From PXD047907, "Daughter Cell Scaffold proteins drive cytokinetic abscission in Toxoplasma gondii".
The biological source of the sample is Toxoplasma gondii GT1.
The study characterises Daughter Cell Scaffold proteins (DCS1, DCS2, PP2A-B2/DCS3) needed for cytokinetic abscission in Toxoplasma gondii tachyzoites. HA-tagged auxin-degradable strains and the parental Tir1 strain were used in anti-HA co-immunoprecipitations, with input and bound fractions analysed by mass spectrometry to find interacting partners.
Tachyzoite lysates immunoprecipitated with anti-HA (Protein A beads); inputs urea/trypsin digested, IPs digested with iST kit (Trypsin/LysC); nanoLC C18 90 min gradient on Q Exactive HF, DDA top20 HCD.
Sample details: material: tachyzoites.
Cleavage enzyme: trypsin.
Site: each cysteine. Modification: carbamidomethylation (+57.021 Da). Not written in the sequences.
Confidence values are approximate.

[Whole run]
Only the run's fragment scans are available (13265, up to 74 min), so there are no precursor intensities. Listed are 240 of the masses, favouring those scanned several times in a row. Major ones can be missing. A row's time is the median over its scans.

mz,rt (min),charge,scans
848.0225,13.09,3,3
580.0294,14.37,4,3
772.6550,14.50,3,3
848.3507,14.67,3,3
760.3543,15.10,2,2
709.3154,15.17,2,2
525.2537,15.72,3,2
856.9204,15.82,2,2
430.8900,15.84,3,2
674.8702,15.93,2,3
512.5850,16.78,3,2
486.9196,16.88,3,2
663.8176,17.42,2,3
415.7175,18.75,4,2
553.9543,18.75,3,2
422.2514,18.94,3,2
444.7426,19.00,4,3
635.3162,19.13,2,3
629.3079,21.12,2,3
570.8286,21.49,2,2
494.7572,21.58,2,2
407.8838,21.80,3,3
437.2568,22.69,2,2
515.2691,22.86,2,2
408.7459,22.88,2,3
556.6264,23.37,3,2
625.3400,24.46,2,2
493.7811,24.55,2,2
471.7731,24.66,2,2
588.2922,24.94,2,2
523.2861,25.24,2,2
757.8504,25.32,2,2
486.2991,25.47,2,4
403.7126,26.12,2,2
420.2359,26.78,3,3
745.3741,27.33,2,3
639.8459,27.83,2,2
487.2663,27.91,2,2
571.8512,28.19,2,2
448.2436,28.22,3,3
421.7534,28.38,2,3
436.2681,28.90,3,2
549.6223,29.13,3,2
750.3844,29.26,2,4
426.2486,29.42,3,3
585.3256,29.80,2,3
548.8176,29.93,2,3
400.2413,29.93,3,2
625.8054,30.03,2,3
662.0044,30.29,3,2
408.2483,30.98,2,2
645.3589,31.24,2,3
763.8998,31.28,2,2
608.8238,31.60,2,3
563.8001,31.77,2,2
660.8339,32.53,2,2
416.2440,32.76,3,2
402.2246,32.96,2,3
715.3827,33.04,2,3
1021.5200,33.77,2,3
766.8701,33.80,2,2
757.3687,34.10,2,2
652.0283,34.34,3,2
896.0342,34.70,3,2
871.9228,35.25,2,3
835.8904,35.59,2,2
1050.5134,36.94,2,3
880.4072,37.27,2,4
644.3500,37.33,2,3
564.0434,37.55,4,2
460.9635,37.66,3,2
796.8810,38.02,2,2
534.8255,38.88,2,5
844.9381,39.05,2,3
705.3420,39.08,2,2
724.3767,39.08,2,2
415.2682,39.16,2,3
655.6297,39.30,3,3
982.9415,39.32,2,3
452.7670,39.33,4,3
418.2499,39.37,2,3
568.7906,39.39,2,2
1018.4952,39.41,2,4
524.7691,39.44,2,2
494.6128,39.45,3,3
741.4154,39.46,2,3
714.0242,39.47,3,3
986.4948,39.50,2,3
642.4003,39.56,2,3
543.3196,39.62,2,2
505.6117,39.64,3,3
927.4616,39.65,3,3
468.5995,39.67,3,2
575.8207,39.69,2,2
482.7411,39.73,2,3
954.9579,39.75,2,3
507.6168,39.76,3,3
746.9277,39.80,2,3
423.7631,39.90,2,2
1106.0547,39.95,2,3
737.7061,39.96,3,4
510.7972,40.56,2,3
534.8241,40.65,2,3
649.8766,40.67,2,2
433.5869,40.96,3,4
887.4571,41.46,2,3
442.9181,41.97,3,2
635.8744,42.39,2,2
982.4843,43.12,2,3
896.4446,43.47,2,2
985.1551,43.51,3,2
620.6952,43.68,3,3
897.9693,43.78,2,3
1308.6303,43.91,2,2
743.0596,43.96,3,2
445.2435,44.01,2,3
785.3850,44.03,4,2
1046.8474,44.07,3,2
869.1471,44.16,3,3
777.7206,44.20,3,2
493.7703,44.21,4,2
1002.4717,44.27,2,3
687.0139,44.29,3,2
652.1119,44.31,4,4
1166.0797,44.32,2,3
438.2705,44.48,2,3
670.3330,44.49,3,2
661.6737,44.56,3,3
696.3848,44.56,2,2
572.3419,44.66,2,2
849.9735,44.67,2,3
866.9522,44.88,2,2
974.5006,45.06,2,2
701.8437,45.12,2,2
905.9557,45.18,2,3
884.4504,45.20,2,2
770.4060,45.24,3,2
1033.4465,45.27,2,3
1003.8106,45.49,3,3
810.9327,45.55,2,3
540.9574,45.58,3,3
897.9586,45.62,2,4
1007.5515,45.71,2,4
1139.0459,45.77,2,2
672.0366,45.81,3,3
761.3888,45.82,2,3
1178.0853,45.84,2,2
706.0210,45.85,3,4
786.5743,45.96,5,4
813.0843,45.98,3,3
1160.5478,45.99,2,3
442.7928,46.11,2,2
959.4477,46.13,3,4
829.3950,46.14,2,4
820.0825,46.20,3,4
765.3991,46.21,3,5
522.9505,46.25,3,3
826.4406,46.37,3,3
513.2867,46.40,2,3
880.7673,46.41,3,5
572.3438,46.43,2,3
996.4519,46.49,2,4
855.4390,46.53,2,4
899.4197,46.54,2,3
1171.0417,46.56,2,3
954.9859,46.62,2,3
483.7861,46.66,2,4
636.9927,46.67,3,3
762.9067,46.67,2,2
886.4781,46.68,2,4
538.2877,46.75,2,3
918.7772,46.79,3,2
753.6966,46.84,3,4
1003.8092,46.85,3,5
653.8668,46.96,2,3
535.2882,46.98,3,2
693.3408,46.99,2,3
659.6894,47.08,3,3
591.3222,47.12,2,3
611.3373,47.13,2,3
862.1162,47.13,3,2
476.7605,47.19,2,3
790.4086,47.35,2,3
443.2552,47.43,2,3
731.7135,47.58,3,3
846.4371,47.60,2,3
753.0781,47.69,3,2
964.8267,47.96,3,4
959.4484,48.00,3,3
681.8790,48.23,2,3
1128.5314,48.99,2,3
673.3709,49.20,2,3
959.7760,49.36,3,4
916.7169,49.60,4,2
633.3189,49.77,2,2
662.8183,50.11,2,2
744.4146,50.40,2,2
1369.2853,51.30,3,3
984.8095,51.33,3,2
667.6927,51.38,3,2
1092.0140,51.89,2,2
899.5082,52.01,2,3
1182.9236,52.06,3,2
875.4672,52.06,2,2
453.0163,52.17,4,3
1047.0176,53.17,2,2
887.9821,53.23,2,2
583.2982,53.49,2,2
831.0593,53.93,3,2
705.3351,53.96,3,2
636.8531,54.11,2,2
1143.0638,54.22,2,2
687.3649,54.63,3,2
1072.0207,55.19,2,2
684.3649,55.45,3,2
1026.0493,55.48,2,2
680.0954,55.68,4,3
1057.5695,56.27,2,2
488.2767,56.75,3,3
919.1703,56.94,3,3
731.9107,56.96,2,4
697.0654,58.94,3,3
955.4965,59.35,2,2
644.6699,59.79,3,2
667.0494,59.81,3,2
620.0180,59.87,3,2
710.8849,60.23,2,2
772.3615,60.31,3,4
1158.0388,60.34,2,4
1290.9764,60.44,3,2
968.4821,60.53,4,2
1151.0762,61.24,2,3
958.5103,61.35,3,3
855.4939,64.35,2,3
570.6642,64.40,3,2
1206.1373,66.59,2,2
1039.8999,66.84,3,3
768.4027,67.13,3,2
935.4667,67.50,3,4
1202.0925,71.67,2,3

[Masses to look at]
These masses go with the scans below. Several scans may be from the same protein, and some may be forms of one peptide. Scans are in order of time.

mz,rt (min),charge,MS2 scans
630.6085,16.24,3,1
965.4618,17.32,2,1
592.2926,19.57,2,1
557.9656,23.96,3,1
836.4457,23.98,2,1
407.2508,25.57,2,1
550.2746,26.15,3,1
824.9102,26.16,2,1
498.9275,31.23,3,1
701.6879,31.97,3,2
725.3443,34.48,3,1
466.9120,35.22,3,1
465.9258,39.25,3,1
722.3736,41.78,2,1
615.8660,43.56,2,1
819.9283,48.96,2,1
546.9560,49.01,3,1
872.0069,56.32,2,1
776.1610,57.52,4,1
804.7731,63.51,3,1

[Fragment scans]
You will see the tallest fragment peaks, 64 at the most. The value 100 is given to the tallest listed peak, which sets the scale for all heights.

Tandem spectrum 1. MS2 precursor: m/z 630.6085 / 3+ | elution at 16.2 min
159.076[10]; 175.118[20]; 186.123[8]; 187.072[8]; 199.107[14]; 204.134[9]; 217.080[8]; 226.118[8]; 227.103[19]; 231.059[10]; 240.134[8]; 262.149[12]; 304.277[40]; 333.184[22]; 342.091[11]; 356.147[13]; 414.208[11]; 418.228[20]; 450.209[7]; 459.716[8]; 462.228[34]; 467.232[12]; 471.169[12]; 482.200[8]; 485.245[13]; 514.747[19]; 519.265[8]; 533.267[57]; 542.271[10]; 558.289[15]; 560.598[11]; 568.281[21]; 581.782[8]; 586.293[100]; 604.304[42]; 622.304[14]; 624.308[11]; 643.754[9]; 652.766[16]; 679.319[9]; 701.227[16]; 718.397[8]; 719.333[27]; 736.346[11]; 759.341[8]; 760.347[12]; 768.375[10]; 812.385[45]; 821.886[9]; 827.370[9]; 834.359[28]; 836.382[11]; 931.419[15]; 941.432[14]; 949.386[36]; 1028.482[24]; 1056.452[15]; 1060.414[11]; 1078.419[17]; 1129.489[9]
Matches:
* RQEATPEEDDDAAEASR	almost certain
Protein: WD domain, G-beta repeat-containing protein (TGGT1_214200, S7UR27)
Marked peaks: y1+ +R at 175.118; y2+ +S at 262.149; y3+ +A at 333.184; y4+ +E at 462.228; y5+ +A at 533.267; y6+ +A at 604.304; y7+ +D at 719.333; y8+ +D at 834.359; y9+ +D at 949.386; y10+ +E at 1078.419; y12++ +PE at 652.766; b3+ +RQE at 414.208; b4+ +A at 485.245; b5+ +T at 586.293; b7+ +PE at 812.385; b8+ +E at 941.432; b9+ +D at 1056.452; b11++ +DD at 643.754; y10-H2O+ at 1060.414; b4-H2O+ at 467.232; b5-H2O+ at 568.281; int. AS at 159.076; int. DA at 187.072; int. TP at 199.107; int. PE at 227.103; int. DD at 231.059; int. PEE at 356.147; int. PEED at 471.169; int. PEEDDD at 701.227

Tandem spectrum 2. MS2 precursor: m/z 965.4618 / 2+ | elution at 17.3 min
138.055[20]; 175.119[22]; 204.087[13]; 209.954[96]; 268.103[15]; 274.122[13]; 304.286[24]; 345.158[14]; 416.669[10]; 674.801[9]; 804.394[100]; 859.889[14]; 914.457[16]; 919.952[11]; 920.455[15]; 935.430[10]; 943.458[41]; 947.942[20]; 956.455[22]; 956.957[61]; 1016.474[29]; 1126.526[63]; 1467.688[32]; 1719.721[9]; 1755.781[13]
Matches:
* LCATPQSRPDTNAQSQR	highly likely
Protein: Uncharacterized protein (TGGT1_305510, S7VQK6)
Marked peaks: y1+ +R at 175.119; y7+ at 804.394; y9+ +PD at 1016.474; b2+ +LC at 274.122; b3+ +A at 345.158; b8+ at 914.457; b10+ +PD at 1126.526; y13-NH3+ at 1467.688; precursor-H2O++ at 956.455; precursor-NH3++ at 956.957

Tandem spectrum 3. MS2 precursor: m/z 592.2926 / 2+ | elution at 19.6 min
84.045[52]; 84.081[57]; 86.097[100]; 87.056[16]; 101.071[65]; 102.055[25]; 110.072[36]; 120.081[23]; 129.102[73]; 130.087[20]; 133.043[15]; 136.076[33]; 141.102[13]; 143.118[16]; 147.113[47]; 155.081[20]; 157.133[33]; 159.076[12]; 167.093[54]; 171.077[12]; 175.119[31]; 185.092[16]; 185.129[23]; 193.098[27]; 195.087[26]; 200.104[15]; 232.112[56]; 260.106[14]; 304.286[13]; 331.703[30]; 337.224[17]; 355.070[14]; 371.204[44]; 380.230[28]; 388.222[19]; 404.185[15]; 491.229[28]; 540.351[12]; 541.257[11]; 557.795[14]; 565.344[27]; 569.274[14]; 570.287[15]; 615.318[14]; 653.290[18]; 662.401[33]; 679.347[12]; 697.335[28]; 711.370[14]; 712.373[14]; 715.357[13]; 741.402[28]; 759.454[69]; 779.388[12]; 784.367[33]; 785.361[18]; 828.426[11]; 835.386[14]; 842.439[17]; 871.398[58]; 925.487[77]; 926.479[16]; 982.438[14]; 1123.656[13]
Matches:
* LAQSSGACYVK	almost certain
Protein: K Homology domain-containing protein (TGGT1_212980, S7UPA2)
Marked peaks: y1+ +K at 147.113; y4+ +CYV at 569.274; y6+ +GA at 697.335; y7+ +S at 784.367; y8+ +S at 871.398; b2+ +LA at 185.129; y1-H2O+ at 129.102; y1-NH3+ at 130.087; y9-NH3+ at 982.438; y9-H2O++ at 491.229; a2+ at 157.133; imm. Q-NH3 at 84.045; imm. K-NH3 at 84.081; imm. L/I at 86.097; imm. Q at 101.071; imm. C(cam) at 133.043; imm. Y at 136.076

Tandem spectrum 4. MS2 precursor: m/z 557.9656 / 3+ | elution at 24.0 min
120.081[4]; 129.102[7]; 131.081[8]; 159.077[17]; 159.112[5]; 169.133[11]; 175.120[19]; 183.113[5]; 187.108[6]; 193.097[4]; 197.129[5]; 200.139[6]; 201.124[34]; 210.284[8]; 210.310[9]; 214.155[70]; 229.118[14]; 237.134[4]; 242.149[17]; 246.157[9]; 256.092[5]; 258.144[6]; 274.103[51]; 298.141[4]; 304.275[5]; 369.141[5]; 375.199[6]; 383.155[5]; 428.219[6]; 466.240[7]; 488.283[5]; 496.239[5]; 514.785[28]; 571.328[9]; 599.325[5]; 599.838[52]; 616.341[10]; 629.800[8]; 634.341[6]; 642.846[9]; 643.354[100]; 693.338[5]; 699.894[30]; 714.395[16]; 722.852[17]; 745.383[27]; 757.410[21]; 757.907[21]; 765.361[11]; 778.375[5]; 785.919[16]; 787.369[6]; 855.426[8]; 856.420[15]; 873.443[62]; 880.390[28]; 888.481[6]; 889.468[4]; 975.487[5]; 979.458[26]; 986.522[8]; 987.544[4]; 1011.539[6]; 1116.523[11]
Matches:
* TGDLSGIGTRPGSAVQR	almost certain
Protein: Uncharacterized protein (TGGT1_305510, S7VQK6)
Marked peaks: y1+ +R at 175.120; y7+ at 714.395; y10++ +GTR at 514.785; y11++ +I at 571.328; y12++ +G at 599.838; y13++ +S at 643.354; y14++ +L at 699.894; y15++ +D at 757.410; y16++ +G at 785.919; b2+ +TG at 159.077; b3+ +D at 274.103; y6-H2O+ at 599.325; y10-NH3+ at 1011.539; b3-H2O+ at 256.092; a2+ at 131.081; int. LS-H2O at 183.113; int. LS at 201.124; int. DL at 229.118; int. LSG at 258.144; y15++ 13C at 757.907

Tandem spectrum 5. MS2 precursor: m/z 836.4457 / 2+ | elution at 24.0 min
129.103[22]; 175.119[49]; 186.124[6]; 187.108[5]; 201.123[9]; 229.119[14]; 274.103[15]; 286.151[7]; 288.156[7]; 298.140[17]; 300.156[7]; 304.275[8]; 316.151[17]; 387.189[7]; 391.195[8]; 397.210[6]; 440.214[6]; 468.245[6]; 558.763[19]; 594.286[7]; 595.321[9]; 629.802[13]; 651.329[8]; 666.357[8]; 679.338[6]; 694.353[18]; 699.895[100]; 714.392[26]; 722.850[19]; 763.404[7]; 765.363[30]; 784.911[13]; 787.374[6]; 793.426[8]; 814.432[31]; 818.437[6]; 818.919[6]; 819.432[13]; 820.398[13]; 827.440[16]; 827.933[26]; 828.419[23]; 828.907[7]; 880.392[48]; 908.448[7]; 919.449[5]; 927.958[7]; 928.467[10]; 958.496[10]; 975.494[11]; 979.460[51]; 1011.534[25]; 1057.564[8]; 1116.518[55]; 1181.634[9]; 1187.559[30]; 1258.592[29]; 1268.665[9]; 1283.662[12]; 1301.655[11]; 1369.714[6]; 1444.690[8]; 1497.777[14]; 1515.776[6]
Same neutral mass as scan 4, at another charge and at about the same time. The peaks in common include scan 4's b3+, y1+, y7+ and y14++.
Matches:
* TGDLSGIGTRPGSAVQR	highly likely
Protein: Uncharacterized protein (TGGT1_305510, S7VQK6)
Marked peaks: y1+ +R at 175.119; y7+ at 714.392; y14++ at 699.895; b3+ +TGD at 274.103; b4+ +L at 387.189; b10+ at 958.496; b15+ at 1369.714; b16+ +Q at 1497.777; y2-NH3+ at 286.151; y10-NH3+ at 1011.534; y12-NH3+ at 1181.634; y13-NH3+ at 1268.665; precursor-H2O++ at 827.440; precursor-NH3++ at 827.933; int. DLS-H2O at 298.140; int. DLS at 316.151

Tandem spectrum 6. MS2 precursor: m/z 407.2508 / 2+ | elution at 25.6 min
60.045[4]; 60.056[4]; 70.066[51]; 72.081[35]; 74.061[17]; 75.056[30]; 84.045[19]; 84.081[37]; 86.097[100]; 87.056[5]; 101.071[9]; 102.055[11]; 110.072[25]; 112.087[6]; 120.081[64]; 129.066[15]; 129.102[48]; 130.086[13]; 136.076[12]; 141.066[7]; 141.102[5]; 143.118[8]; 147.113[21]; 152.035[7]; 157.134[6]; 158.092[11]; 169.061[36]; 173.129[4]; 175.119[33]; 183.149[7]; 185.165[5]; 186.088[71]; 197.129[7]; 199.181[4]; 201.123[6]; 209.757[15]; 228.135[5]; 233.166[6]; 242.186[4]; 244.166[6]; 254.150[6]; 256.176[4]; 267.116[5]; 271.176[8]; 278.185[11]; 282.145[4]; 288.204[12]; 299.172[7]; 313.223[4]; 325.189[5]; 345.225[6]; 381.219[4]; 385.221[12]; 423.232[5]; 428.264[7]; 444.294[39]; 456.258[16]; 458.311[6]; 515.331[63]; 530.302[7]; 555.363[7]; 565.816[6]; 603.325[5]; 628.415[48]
Matches:
* GQLAGVLR	almost certain
Protein: Transmembrane protein (TGRH88_071140, A0A7J6K2Z6)
Marked peaks: y1+ +R at 175.119; y2+ +L at 288.204; y4+ +GV at 444.294; y5+ +A at 515.331; y6+ +L at 628.415; b2+ +GQ at 186.088; b3+ +L at 299.172; b2-NH3+ at 169.061; b3-NH3+ at 282.145; a2+ at 158.092; a3+ at 271.176; int. AG at 129.066; int. AGV at 228.135; imm. V at 72.081; imm. Q-NH3 at 84.045; imm. L/I at 86.097; imm. Q at 101.071; imm. R-NH3 at 112.087

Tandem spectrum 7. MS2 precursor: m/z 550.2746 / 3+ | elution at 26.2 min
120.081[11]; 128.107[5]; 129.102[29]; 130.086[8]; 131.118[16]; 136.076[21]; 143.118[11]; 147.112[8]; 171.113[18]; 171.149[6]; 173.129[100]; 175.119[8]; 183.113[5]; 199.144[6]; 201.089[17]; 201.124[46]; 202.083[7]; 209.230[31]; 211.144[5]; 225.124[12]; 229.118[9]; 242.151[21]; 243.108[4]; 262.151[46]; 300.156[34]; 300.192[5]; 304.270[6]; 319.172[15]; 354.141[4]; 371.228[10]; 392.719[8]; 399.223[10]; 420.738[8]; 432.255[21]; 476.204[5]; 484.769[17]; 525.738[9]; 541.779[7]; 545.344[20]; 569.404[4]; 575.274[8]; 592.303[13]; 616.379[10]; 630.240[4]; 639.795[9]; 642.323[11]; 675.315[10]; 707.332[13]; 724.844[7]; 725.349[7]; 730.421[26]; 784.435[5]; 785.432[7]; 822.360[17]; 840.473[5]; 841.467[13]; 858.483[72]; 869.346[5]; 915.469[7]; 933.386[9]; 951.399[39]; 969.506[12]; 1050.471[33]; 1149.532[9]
Matches:
* TVVAEVVEDDSKDSR	almost certain
Protein: Transmembrane protein (TGRH88_071140, A0A7J6K2Z6)
Marked peaks: y1+ +R at 175.119; y2+ +S at 262.151; y5+ +SKD at 592.303; y6+ +D at 707.332; y7+ +D at 822.360; y8+ +E at 951.399; y8++ at 476.204; y9+ +V at 1050.471; y9++ at 525.738; y10+ +V at 1149.532; y10++ at 575.274; y11++ +E at 639.795; y12++ +A at 675.315; y13++ +V at 724.844; b2+ +TV at 201.124; b3+ +V at 300.192; b4+ +A at 371.228; y8-H2O+ at 933.386; b2-H2O+ at 183.113; a2+ at 173.129; int. VA-CO at 143.118; int. VA at 171.113; int. VV-CO at 171.149; int. VV at 199.144; int. AE at 201.089; int. EV at 229.118; int. VAE at 300.156; int. VVAE at 399.223; y13++ 13C at 725.349
Probably mixed in: LQQNALLSGR [z=2] - b2+ at 242.151; y3+ at 319.172; y4+ at 432.255; y5+ at 545.344; y6+ at 616.379; y7+ at 730.421; y8+ at 858.483

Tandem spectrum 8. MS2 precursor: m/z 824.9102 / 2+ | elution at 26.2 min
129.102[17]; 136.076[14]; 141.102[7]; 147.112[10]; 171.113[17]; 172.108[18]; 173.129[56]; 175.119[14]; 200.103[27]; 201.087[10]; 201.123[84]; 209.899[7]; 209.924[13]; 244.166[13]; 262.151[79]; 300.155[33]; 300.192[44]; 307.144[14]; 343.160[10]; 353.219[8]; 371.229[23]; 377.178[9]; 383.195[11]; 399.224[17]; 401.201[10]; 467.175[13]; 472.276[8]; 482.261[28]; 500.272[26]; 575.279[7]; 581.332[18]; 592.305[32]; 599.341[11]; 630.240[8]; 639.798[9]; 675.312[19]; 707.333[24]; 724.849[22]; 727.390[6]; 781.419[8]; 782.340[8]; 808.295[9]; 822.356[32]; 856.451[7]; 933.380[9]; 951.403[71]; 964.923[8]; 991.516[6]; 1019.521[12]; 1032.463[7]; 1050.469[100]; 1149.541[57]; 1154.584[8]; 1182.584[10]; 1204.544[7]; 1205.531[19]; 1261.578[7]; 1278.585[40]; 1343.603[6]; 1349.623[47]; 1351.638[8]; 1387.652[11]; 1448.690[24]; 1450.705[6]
Same neutral mass as scan 7, at another charge and at about the same time. Recurring here: scan 7's y7+, y8+, y9+, y10+, y10++, y11++, y12++ and y13++.
Matches:
* TVVAEVVEDDSKDSR	almost certain
Protein: Transmembrane protein (TGRH88_071140, A0A7J6K2Z6)
Marked peaks: y1+ +R at 175.119; y2+ +S at 262.151; y3+ +D at 377.178; y5+ +SK at 592.305; y6+ +D at 707.333; y7+ +D at 822.356; y8+ +E at 951.403; y9+ +V at 1050.469; y10+ +V at 1149.541; y10++ at 575.279; y11+ +E at 1278.585; y11++ at 639.798; y12+ +A at 1349.623; y12++ at 675.312; y13+ +V at 1448.690; y13++ at 724.849; b2+ +TV at 201.123; b3+ +V at 300.192; b4+ +A at 371.229; b5+ +E at 500.272; b6+ +V at 599.341; b13+ at 1387.652; y9-H2O+ at 1032.463; b4-H2O+ at 353.219; b5-H2O+ at 482.261; b6-H2O+ at 581.332; a2+ at 173.129; a5+ at 472.276; int. VA at 171.113; int. AE at 201.087; int. VAE at 300.155; int. VVAE at 399.224

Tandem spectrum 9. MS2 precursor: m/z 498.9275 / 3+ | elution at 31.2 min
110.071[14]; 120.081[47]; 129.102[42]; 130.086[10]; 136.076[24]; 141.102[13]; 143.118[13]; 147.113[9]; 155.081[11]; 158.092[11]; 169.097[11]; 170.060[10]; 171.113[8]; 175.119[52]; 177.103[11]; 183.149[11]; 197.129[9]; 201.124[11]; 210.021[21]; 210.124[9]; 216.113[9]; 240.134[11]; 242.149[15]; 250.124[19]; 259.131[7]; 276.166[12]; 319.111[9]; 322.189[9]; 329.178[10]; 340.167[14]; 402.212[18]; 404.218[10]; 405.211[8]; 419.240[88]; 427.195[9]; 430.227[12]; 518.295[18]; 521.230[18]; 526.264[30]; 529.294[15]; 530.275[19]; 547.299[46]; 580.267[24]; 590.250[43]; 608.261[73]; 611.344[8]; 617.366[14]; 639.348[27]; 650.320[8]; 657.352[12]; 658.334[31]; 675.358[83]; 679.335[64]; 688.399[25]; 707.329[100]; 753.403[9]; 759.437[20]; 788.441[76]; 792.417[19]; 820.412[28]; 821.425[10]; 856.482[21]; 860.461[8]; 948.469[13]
Matches:
* RFGCSVLQQPFR	almost certain
Protein: Transmembrane protein (TGRH88_071140, A0A7J6K2Z6)
Marked peaks: y1+ +R at 175.119; y2+ +F at 322.189; y3+ +P at 419.240; y3++ at 210.124; y4+ +Q at 547.299; y5+ +Q at 675.358; y6+ +L at 788.441; b4+ at 521.230; b5+ +S at 608.261; b6+ +V at 707.329; b7+ +L at 820.412; b8+ +Q at 948.469; y1-NH3+ at 158.092; y3-NH3+ at 402.212; y4-NH3+ at 530.275; y5-NH3+ at 658.334; b5-H2O+ at 590.250; a5+ at 580.267; a6+ at 679.335; a7+ at 792.417; int. LQ at 242.149; imm. F at 120.081

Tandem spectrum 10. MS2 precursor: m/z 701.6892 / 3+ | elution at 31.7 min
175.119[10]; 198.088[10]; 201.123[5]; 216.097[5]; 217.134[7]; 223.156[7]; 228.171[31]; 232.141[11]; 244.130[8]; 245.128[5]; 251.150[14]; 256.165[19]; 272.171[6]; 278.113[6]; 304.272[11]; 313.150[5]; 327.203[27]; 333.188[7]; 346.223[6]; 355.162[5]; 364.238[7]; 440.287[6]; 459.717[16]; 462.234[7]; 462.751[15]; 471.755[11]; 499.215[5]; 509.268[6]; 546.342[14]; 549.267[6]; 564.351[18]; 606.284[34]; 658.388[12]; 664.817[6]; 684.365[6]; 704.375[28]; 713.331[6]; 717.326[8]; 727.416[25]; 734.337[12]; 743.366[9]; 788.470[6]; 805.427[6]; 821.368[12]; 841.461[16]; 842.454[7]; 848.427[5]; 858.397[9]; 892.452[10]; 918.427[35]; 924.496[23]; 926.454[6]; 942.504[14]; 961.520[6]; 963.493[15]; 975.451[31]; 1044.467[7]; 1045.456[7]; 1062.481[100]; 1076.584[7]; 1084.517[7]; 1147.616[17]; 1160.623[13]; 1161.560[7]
Matches:
* HLISLYNTVSGPSQGSETGR	almost certain
Protein: Uncharacterized protein (TGGT1_305510, S7VQK6)
Marked peaks: y1+ +R at 175.119; y2+ +G at 232.141; y3+ +T at 333.188; y4+ +E at 462.234; y5+ +S at 549.267; y6+ +G at 606.284; y7+ +Q at 734.337; y8+ +S at 821.368; y9+ +P at 918.427; y9++ at 459.717; y10+ +G at 975.451; y11+ +S at 1062.481; y12+ +V at 1161.560; b2+ +HL at 251.150; b3+ +I at 364.238; b5+ +SL at 564.351; b6+ +Y at 727.416; b7+ +N at 841.461; b8+ +T at 942.504; b8++ at 471.755; y11-H2O+ at 1044.467; y11-NH3+ at 1045.456; b3-H2O+ at 346.223; b4-H2O++ at 217.134; b5-H2O+ at 546.342; b8-H2O+ at 924.496; b8-H2O++ at 462.751; a2+ at 223.156; int. NT-H2O at 198.088; int. IS at 201.123; int. NT at 216.097; int. VSG at 244.130; int. YN at 278.113; int. PSQ at 313.150

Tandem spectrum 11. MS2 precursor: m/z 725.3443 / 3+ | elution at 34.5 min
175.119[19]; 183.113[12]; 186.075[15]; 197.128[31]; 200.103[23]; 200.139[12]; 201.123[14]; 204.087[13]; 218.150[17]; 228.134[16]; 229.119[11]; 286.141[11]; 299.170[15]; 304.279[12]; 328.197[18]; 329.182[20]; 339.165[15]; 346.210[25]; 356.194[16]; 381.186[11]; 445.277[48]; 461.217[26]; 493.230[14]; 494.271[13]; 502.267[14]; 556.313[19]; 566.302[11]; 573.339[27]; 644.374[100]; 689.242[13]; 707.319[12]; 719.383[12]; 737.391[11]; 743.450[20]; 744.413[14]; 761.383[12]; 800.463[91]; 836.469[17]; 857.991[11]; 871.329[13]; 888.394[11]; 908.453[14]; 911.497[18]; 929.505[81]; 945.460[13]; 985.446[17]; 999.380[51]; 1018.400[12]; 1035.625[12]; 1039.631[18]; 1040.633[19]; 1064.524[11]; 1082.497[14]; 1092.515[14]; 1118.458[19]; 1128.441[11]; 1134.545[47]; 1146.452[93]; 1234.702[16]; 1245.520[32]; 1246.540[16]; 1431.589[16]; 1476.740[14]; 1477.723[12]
Matches:
* GASELCHEDFVEGVAQVQAK	almost certain
Protein: 26S proteasome regulatory subunit, S6a family AAA ATpase (TGGT1_300310, S7UGY0)
Marked peaks: y2+ +AK at 218.150; y3+ +Q at 346.210; y4+ +V at 445.277; y5+ +Q at 573.339; y6+ +A at 644.374; y7+ +V at 743.450; y8+ +G at 800.463; y9+ +E at 929.505; b9+ at 999.380; b10+ +F at 1146.452; b11+ +V at 1245.520; b13+ +EG at 1431.589; y2-H2O+ at 200.139; y2-NH3+ at 201.123; y3-H2O+ at 328.197; y3-NH3+ at 329.182; y5-NH3+ at 556.313; y9-H2O+ at 911.497; b10-H2O+ at 1128.441; a10+ at 1118.458; int. AQ at 200.103; int. QV at 228.134; int. VE at 229.119; int. VEG at 286.141; int. VAQ at 299.170; int. QVQ at 356.194

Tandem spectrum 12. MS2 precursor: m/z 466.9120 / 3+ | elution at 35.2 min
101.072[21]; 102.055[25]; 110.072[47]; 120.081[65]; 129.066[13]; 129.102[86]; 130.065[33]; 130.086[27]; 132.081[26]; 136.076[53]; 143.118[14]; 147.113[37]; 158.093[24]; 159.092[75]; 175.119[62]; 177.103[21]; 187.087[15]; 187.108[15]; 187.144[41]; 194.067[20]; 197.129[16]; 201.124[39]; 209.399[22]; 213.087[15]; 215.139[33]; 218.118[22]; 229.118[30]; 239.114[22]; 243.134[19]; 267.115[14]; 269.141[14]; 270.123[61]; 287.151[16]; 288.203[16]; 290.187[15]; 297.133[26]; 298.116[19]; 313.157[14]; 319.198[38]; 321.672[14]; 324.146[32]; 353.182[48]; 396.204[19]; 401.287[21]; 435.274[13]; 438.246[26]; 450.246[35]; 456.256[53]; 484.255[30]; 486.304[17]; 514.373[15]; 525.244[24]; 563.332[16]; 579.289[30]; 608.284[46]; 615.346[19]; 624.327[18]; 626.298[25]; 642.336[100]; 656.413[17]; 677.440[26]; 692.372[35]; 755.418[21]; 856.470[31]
Matches:
* QWVETIWHTAK	almost certain
Protein: Uncharacterized protein (TGGT1_305510, S7VQK6)
Marked peaks: y1+ +K at 147.113; y3+ +TA at 319.198; y4+ +H at 456.256; y5+ +W at 642.336; y5++ at 321.672; y6+ +I at 755.418; y7+ +T at 856.470; y1-H2O+ at 129.102; y1-NH3+ at 130.086; y2-NH3+ at 201.124; y4-H2O+ at 438.246; y5-H2O+ at 624.327; y5-NH3++ at 313.157; y8-H2O++ at 484.255; b2-H2O+ at 297.133; b2-NH3+ at 298.116; b3-H2O+ at 396.204; b4-H2O+ at 525.244; b5-H2O+ at 626.298; a1+ at 101.072; a2+ at 287.151; imm. E at 102.055; imm. H at 110.072; imm. W at 159.092

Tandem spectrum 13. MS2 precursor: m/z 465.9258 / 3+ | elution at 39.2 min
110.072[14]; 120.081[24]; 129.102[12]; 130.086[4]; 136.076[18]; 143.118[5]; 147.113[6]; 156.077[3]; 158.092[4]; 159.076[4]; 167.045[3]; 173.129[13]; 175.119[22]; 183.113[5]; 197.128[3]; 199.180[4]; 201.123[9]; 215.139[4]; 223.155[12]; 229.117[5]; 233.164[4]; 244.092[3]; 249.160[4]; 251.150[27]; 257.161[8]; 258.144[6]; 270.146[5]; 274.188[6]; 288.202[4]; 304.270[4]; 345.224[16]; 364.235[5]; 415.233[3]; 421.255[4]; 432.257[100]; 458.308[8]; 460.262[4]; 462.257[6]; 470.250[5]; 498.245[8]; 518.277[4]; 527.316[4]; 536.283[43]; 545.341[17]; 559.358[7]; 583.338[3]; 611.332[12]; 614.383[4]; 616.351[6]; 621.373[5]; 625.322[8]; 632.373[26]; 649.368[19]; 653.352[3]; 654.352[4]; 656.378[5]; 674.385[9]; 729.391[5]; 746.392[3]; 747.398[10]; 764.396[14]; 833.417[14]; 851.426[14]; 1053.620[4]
Matches:
* HLLGDLDSLSAVR	almost certain
Protein: Uncharacterized protein (TGGT1_305510, S7VQK6)
Marked peaks: y1+ +R at 175.119; y2+ +V at 274.188; y3+ +A at 345.224; y4+ +S at 432.257; y5+ +L at 545.341; y6+ +S at 632.373; y7+ +D at 747.398; b2+ +HL at 251.150; b3+ +L at 364.235; b4+ +G at 421.255; b5+ +D at 536.283; b6+ +L at 649.368; b7+ +D at 764.396; b8+ +S at 851.426; b12++ at 611.332; y1-NH3+ at 158.092; y2-NH3+ at 257.161; y4-NH3+ at 415.233; y7-H2O+ at 729.391; b5-H2O+ at 518.277; b8-H2O+ at 833.417; a2+ at 223.155; a6+ at 621.373; int. SA at 159.076; int. SL-CO at 173.129; int. SL-H2O at 183.113; int. SL at 201.123; int. DL at 229.117; int. SAV at 258.144; imm. H at 110.072

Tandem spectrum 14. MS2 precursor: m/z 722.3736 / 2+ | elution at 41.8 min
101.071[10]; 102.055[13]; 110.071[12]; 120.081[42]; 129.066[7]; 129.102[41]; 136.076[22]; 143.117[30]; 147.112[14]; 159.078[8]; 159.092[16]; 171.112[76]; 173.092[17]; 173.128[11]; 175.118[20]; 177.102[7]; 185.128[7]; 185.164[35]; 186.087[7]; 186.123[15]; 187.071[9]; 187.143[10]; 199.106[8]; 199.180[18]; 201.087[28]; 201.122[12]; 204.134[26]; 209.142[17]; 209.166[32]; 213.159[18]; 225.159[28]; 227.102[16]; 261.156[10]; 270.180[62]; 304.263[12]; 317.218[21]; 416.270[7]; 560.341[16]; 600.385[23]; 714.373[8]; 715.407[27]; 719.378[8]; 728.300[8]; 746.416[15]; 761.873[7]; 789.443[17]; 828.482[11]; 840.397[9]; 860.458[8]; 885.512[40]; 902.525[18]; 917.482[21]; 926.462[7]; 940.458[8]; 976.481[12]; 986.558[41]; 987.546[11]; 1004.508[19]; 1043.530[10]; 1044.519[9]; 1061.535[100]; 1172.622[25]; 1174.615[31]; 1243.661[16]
Matches:
* AEAGETGLDALLQR	almost certain
Protein: Uncharacterized protein (TGGT1_305510, S7VQK6)
Marked peaks: y1+ +R at 175.118; y5+ at 600.385; y6+ +D at 715.407; y8+ +GL at 885.512; y9+ +T at 986.558; y11+ +GE at 1172.622; y12+ +A at 1243.661; b2+ +AE at 201.087; a2+ at 173.092; imm. Q at 101.071; imm. E at 102.055
Probably mixed in: VAVIGSGNWGSVIGK [z=2] - y1+ at 147.112; b2+ at 171.112; y2+ at 204.134; b3+ at 270.180; y3+ at 317.218; y6+ at 560.341; y7+ at 746.416; y8+ at 860.458; y9+ at 917.482; y10+ at 1004.508; y11+ at 1061.535; y12+ at 1174.615

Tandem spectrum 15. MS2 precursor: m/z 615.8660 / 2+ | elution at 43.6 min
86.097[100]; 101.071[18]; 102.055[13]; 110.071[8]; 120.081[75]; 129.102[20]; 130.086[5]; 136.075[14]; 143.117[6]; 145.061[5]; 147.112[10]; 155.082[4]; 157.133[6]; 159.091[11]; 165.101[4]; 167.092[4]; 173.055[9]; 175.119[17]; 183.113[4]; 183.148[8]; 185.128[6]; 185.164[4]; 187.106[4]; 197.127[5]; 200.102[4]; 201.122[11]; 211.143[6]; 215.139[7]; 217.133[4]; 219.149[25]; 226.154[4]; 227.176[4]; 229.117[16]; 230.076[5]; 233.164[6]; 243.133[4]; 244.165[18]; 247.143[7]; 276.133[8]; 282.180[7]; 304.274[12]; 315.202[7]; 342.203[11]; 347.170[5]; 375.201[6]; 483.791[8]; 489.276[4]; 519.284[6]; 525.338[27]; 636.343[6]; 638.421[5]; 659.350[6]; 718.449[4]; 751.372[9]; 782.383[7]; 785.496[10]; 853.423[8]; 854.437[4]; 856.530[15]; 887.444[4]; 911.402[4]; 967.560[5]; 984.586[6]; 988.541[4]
Matches:
* VFQAFLPLAPK	almost certain
Protein: L1P family of ribosomal protein (TGGT1_252270, S7VW02)
Marked peaks: y1+ +K at 147.112; y2+ +P at 244.165; y3+ +A at 315.202; y5+ +PL at 525.338; y6+ +L at 638.421; y7+ +F at 785.496; y8+ +A at 856.530; y9+ +Q at 984.586; b2+ +VF at 247.143; b3+ +Q at 375.201; y1-H2O+ at 129.102; y1-NH3+ at 130.086; y2-H2O+ at 226.154; y9-NH3+ at 967.560; a2+ at 219.149; int. LA-CO at 157.133; int. LP-CO at 183.148; int. LA at 185.128; int. QA at 200.102; int. LP at 211.143; int. FQ at 276.133; int. PLA at 282.180; int. FQA at 347.170; imm. L/I at 86.097; imm. Q at 101.071; imm. F at 120.081

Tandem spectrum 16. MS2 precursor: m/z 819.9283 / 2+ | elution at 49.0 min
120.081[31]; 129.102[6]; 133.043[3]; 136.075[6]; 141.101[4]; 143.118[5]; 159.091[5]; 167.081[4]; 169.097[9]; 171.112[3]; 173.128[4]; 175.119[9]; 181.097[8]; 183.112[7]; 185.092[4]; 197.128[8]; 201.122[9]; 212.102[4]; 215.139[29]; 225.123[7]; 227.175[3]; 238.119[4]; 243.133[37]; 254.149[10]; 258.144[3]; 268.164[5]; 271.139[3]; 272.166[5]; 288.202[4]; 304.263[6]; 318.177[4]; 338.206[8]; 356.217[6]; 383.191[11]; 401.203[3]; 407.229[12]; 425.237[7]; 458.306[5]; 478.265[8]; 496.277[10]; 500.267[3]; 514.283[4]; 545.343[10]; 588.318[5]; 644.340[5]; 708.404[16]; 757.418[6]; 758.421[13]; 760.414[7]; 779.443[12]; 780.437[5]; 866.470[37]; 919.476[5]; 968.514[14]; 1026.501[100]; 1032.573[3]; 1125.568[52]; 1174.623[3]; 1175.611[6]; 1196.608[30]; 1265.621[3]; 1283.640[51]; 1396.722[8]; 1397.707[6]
Matches:
* ELLSAVCSAYSGLLR	almost certain
Protein: Uncharacterized protein (TGGT1_305510, S7VQK6)
Marked peaks: y1+ +R at 175.119; y2+ +L at 288.202; y4+ +GL at 458.306; y5+ +S at 545.343; y6+ +Y at 708.404; y7+ +A at 779.443; y8+ +S at 866.470; y9+ +C at 1026.501; y10+ +V at 1125.568; y11+ +A at 1196.608; y12+ +S at 1283.640; y13+ +L at 1396.722; b2+ +EL at 243.133; b3+ +L at 356.217; b5+ +SA at 514.283; y12-H2O+ at 1265.621; b2-H2O+ at 225.123; b3-H2O+ at 338.206; b4-H2O+ at 425.237; b5-H2O+ at 496.277; a2+ at 215.139; int. AV-CO at 143.118; int. AV at 171.112; int. LS-CO at 173.128; int. LS-H2O at 183.112; int. LS at 201.122; int. LL at 227.175; int. SAV at 258.144; imm. C(cam) at 133.043; imm. Y at 136.075

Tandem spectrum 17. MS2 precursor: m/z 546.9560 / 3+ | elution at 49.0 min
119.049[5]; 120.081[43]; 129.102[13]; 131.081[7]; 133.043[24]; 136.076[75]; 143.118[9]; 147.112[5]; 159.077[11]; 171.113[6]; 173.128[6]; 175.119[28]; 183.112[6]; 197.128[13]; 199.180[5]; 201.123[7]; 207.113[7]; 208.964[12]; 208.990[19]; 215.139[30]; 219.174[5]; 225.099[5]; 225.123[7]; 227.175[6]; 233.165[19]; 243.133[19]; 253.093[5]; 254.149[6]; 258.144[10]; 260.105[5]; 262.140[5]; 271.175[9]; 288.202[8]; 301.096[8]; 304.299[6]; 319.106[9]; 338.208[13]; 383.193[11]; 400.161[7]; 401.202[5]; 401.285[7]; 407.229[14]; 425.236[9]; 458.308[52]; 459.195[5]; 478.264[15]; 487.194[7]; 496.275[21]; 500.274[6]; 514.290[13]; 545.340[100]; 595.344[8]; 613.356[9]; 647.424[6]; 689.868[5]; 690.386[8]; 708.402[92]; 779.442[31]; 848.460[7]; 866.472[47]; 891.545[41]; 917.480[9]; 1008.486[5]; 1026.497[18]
Same neutral mass as scan 16, at another charge and at about the same time. Recurring here: scan 16's y1+, y2+, y4+, y5+, y6+, y7+, y8+ and y9+.
Matches:
* ELLSAVCSAYSGLLR	almost certain
Protein: Uncharacterized protein (TGGT1_305510, S7VQK6)
Marked peaks: y1+ +R at 175.119; y2+ +L at 288.202; y3+ +L at 401.285; y4+ +G at 458.308; y5+ +S at 545.340; y6+ +Y at 708.402; y7+ +A at 779.442; y8+ +S at 866.472; y9+ +C at 1026.497; b2+ +EL at 243.133; b5+ +LSA at 514.290; b6+ +V at 613.356; y2-NH3+ at 271.175; y6-H2O+ at 690.386; y8-H2O+ at 848.460; y9-H2O+ at 1008.486; b2-H2O+ at 225.123; b3-H2O+ at 338.208; b4-H2O+ at 425.236; b5-H2O+ at 496.275; b6-H2O+ at 595.344; a2+ at 215.139; int. SA-CO at 131.081; int. AV-CO at 143.118; int. SA at 159.077; int. AV at 171.113; int. LS-CO at 173.128; int. LS-H2O at 183.112; int. LL-CO at 199.180; int. LS at 201.123; int. LL at 227.175; int. SAV at 258.144; int. VC at 260.105; int. CSA-H2O at 301.096; int. CSA at 319.106; imm. C(cam) at 133.043; imm. Y at 136.076

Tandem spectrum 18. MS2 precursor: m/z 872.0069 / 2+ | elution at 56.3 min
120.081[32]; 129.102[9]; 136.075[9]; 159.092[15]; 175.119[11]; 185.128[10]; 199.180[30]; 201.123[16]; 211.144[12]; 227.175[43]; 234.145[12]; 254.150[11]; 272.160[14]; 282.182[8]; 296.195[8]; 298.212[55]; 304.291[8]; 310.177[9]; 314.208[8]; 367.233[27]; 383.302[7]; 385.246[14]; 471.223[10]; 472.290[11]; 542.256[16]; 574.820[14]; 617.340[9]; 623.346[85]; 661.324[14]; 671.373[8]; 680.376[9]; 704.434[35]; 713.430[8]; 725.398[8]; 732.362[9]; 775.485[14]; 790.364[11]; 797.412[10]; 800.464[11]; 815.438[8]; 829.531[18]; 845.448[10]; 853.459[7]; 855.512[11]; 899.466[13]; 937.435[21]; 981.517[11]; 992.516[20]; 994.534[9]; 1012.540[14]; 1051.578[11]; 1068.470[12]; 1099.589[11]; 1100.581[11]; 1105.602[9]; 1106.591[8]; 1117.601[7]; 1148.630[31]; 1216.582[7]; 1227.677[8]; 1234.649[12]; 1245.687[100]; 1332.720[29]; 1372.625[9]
Matches:
* LIALSPPFEAPFLLSK	almost certain
Protein: WD domain, G-beta repeat-containing protein (TGGT1_214200, S7UR27)
Marked peaks: y2+ +SK at 234.145; y6+ at 704.434; y9+ +FEA at 1051.578; y10+ +P at 1148.630; y10++ at 574.820; y11+ +P at 1245.687; y11++ at 623.346; y12+ +S at 1332.720; b2+ +LI at 227.175; b3+ +A at 298.212; y1-H2O+ at 129.102; y11-H2O+ at 1227.677; a2+ at 199.180; int. IA at 185.128; int. LS at 201.123; int. ALS-H2O at 254.150; int. ALS at 272.160; int. LLS-H2O at 296.195; int. LLS at 314.208; int. IALS at 385.246; int. PPFE at 471.223; imm. F at 120.081

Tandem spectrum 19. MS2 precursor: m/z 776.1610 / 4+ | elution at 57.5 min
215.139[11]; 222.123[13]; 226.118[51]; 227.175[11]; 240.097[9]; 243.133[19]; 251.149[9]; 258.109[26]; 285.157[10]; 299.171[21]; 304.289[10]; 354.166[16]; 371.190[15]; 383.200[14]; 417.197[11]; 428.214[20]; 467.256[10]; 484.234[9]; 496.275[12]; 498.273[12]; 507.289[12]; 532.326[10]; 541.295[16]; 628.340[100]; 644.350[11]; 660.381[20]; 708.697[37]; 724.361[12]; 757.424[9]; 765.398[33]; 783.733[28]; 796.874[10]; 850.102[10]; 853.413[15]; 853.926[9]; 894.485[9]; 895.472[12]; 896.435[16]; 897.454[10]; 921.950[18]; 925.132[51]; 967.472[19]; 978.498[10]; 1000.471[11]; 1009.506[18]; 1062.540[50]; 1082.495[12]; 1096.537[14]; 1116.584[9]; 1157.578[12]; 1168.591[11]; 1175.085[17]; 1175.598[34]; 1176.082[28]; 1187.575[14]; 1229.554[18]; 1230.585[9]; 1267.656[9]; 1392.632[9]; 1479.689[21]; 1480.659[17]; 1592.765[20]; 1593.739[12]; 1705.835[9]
Matches:
* GIQELLVPQPALHLLSYFDAMHPENLR	almost certain
Protein: Transmembrane protein (TGRH88_071140, A0A7J6K2Z6)
Marked peaks: y5+ at 628.340; y6+ +H at 765.398; y6++ at 383.200; y7+ +M at 896.435; y8+ +A at 967.472; y8++ at 484.234; y9+ +D at 1082.495; y10+ +F at 1229.554; y11+ +Y at 1392.632; y12+ +S at 1479.689; y13+ +L at 1592.765; y13++ at 796.874; y14+ +L at 1705.835; y14++ at 853.413; y15++ +H at 921.950; y16++ +L at 978.498; y18++ +PA at 1062.540; y18+++ at 708.697; y20++ +PQ at 1175.085; y20+++ at 783.733; b3+ +GIQ at 299.171; b4+ +E at 428.214; b5+ +L at 541.295; int. EL-CO at 215.139; int. PQ at 226.118; int. LL at 227.175; int. QE-H2O at 240.097; int. EL at 243.133; int. LH at 251.149; int. QE at 258.109; int. IQE at 371.190; int. PQPAL at 507.289; int. PALHL at 532.326; int. PQPALH at 644.350

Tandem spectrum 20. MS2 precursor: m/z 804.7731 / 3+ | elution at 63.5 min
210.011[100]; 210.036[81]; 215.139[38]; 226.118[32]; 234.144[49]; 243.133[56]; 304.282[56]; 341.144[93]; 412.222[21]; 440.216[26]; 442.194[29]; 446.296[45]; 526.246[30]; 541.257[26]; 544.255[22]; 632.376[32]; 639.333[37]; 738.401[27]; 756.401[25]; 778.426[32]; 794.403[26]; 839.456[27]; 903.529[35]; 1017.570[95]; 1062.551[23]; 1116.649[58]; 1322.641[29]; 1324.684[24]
Matches:
* LEEATIVTPQDVVNSALWLVSK	highly likely
Protein: Pyruvate dehydrogenase complex subunit PD-HE1Beta (TGGT1_272290, S7V366)
Marked peaks: y2+ +SK at 234.144; y4+ +LV at 446.296; y5+ +W at 632.376; y8+ +SAL at 903.529; y9+ +N at 1017.570; y14++ at 778.426; b2+ +LE at 243.133; b5+ +EAT at 544.255; b5-H2O+ at 526.246; b6-H2O+ at 639.333; b7-H2O+ at 738.401; b8-H2O+ at 839.456; a2+ at 215.139; int. PQ at 226.118; int. PQD at 341.144; int. PQDV at 440.216; int. TPQD at 442.194

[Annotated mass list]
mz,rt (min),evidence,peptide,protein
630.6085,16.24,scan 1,RQEATPEEDDDAAEASR,"WD domain, G-beta repeat-containing protein (S7UR27)"
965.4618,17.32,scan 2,LCATPQSRPDTNAQSQR,Uncharacterized protein (S7VQK6)
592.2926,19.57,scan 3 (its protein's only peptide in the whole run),LAQSSGACYVK,K Homology domain-containing protein (S7UPA2) (rests on one peptide)
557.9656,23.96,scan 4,TGDLSGIGTRPGSAVQR,Uncharacterized protein (S7VQK6)
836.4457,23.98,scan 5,TGDLSGIGTRPGSAVQR,Uncharacterized protein (S7VQK6)
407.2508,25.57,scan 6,GQLAGVLR,Transmembrane protein (A0A7J6K2Z6)
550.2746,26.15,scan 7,TVVAEVVEDDSKDSR,Transmembrane protein (A0A7J6K2Z6)
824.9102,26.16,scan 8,TVVAEVVEDDSKDSR,Transmembrane protein (A0A7J6K2Z6)
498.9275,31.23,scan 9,RFGCSVLQQPFR,Transmembrane protein (A0A7J6K2Z6)
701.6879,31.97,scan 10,HLISLYNTVSGPSQGSETGR,Uncharacterized protein (S7VQK6)
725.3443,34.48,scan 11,GASELCHEDFVEGVAQVQAK,"26S proteasome regulatory subunit, S6a family AAA ATpase (S7UGY0)"
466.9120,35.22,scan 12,QWVETIWHTAK,Uncharacterized protein (S7VQK6)
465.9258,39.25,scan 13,HLLGDLDSLSAVR,Uncharacterized protein (S7VQK6)
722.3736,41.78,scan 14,AEAGETGLDALLQR,Uncharacterized protein (S7VQK6)
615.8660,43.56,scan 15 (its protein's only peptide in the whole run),VFQAFLPLAPK,L1P family of ribosomal protein (S7VW02) (rests on one peptide)
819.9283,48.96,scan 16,ELLSAVCSAYSGLLR,Uncharacterized protein (S7VQK6)
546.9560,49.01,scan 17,ELLSAVCSAYSGLLR,Uncharacterized protein (S7VQK6)
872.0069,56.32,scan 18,LIALSPPFEAPFLLSK,"WD domain, G-beta repeat-containing protein (S7UR27)"
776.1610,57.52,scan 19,GIQELLVPQPALHLLSYFDAMHPENLR,Transmembrane protein (A0A7J6K2Z6)
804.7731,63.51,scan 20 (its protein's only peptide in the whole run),LEEATIVTPQDVVNSALWLVSK,Pyruvate dehydrogenase complex subunit PD-HE1Beta (S7V366) (rests on one peptide)

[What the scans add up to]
- Scans 1 and 18: 2 peptides of WD domain, G-beta repeat-containing protein (TGGT1_214200, S7UR27). These scans cover residues 163-179 and 232-247 of its 1396 residues.
- Scans 2, 4, 5, 10, 12, 13, 14, 16 and 17: 7 peptides of Uncharacterized protein (TGGT1_305510, S7VQK6). These scans cover residues 74-104, 150-169, 235-262, 341-351 and 386-402 of its 417 residues.
- Scans 6, 7, 8, 9 and 19: 4 peptides of Transmembrane protein (TGRH88_071140, A0A7J6K2Z6). These scans cover residues 321-335, 384-391, 412-423 and 791-817 of its 916 residues.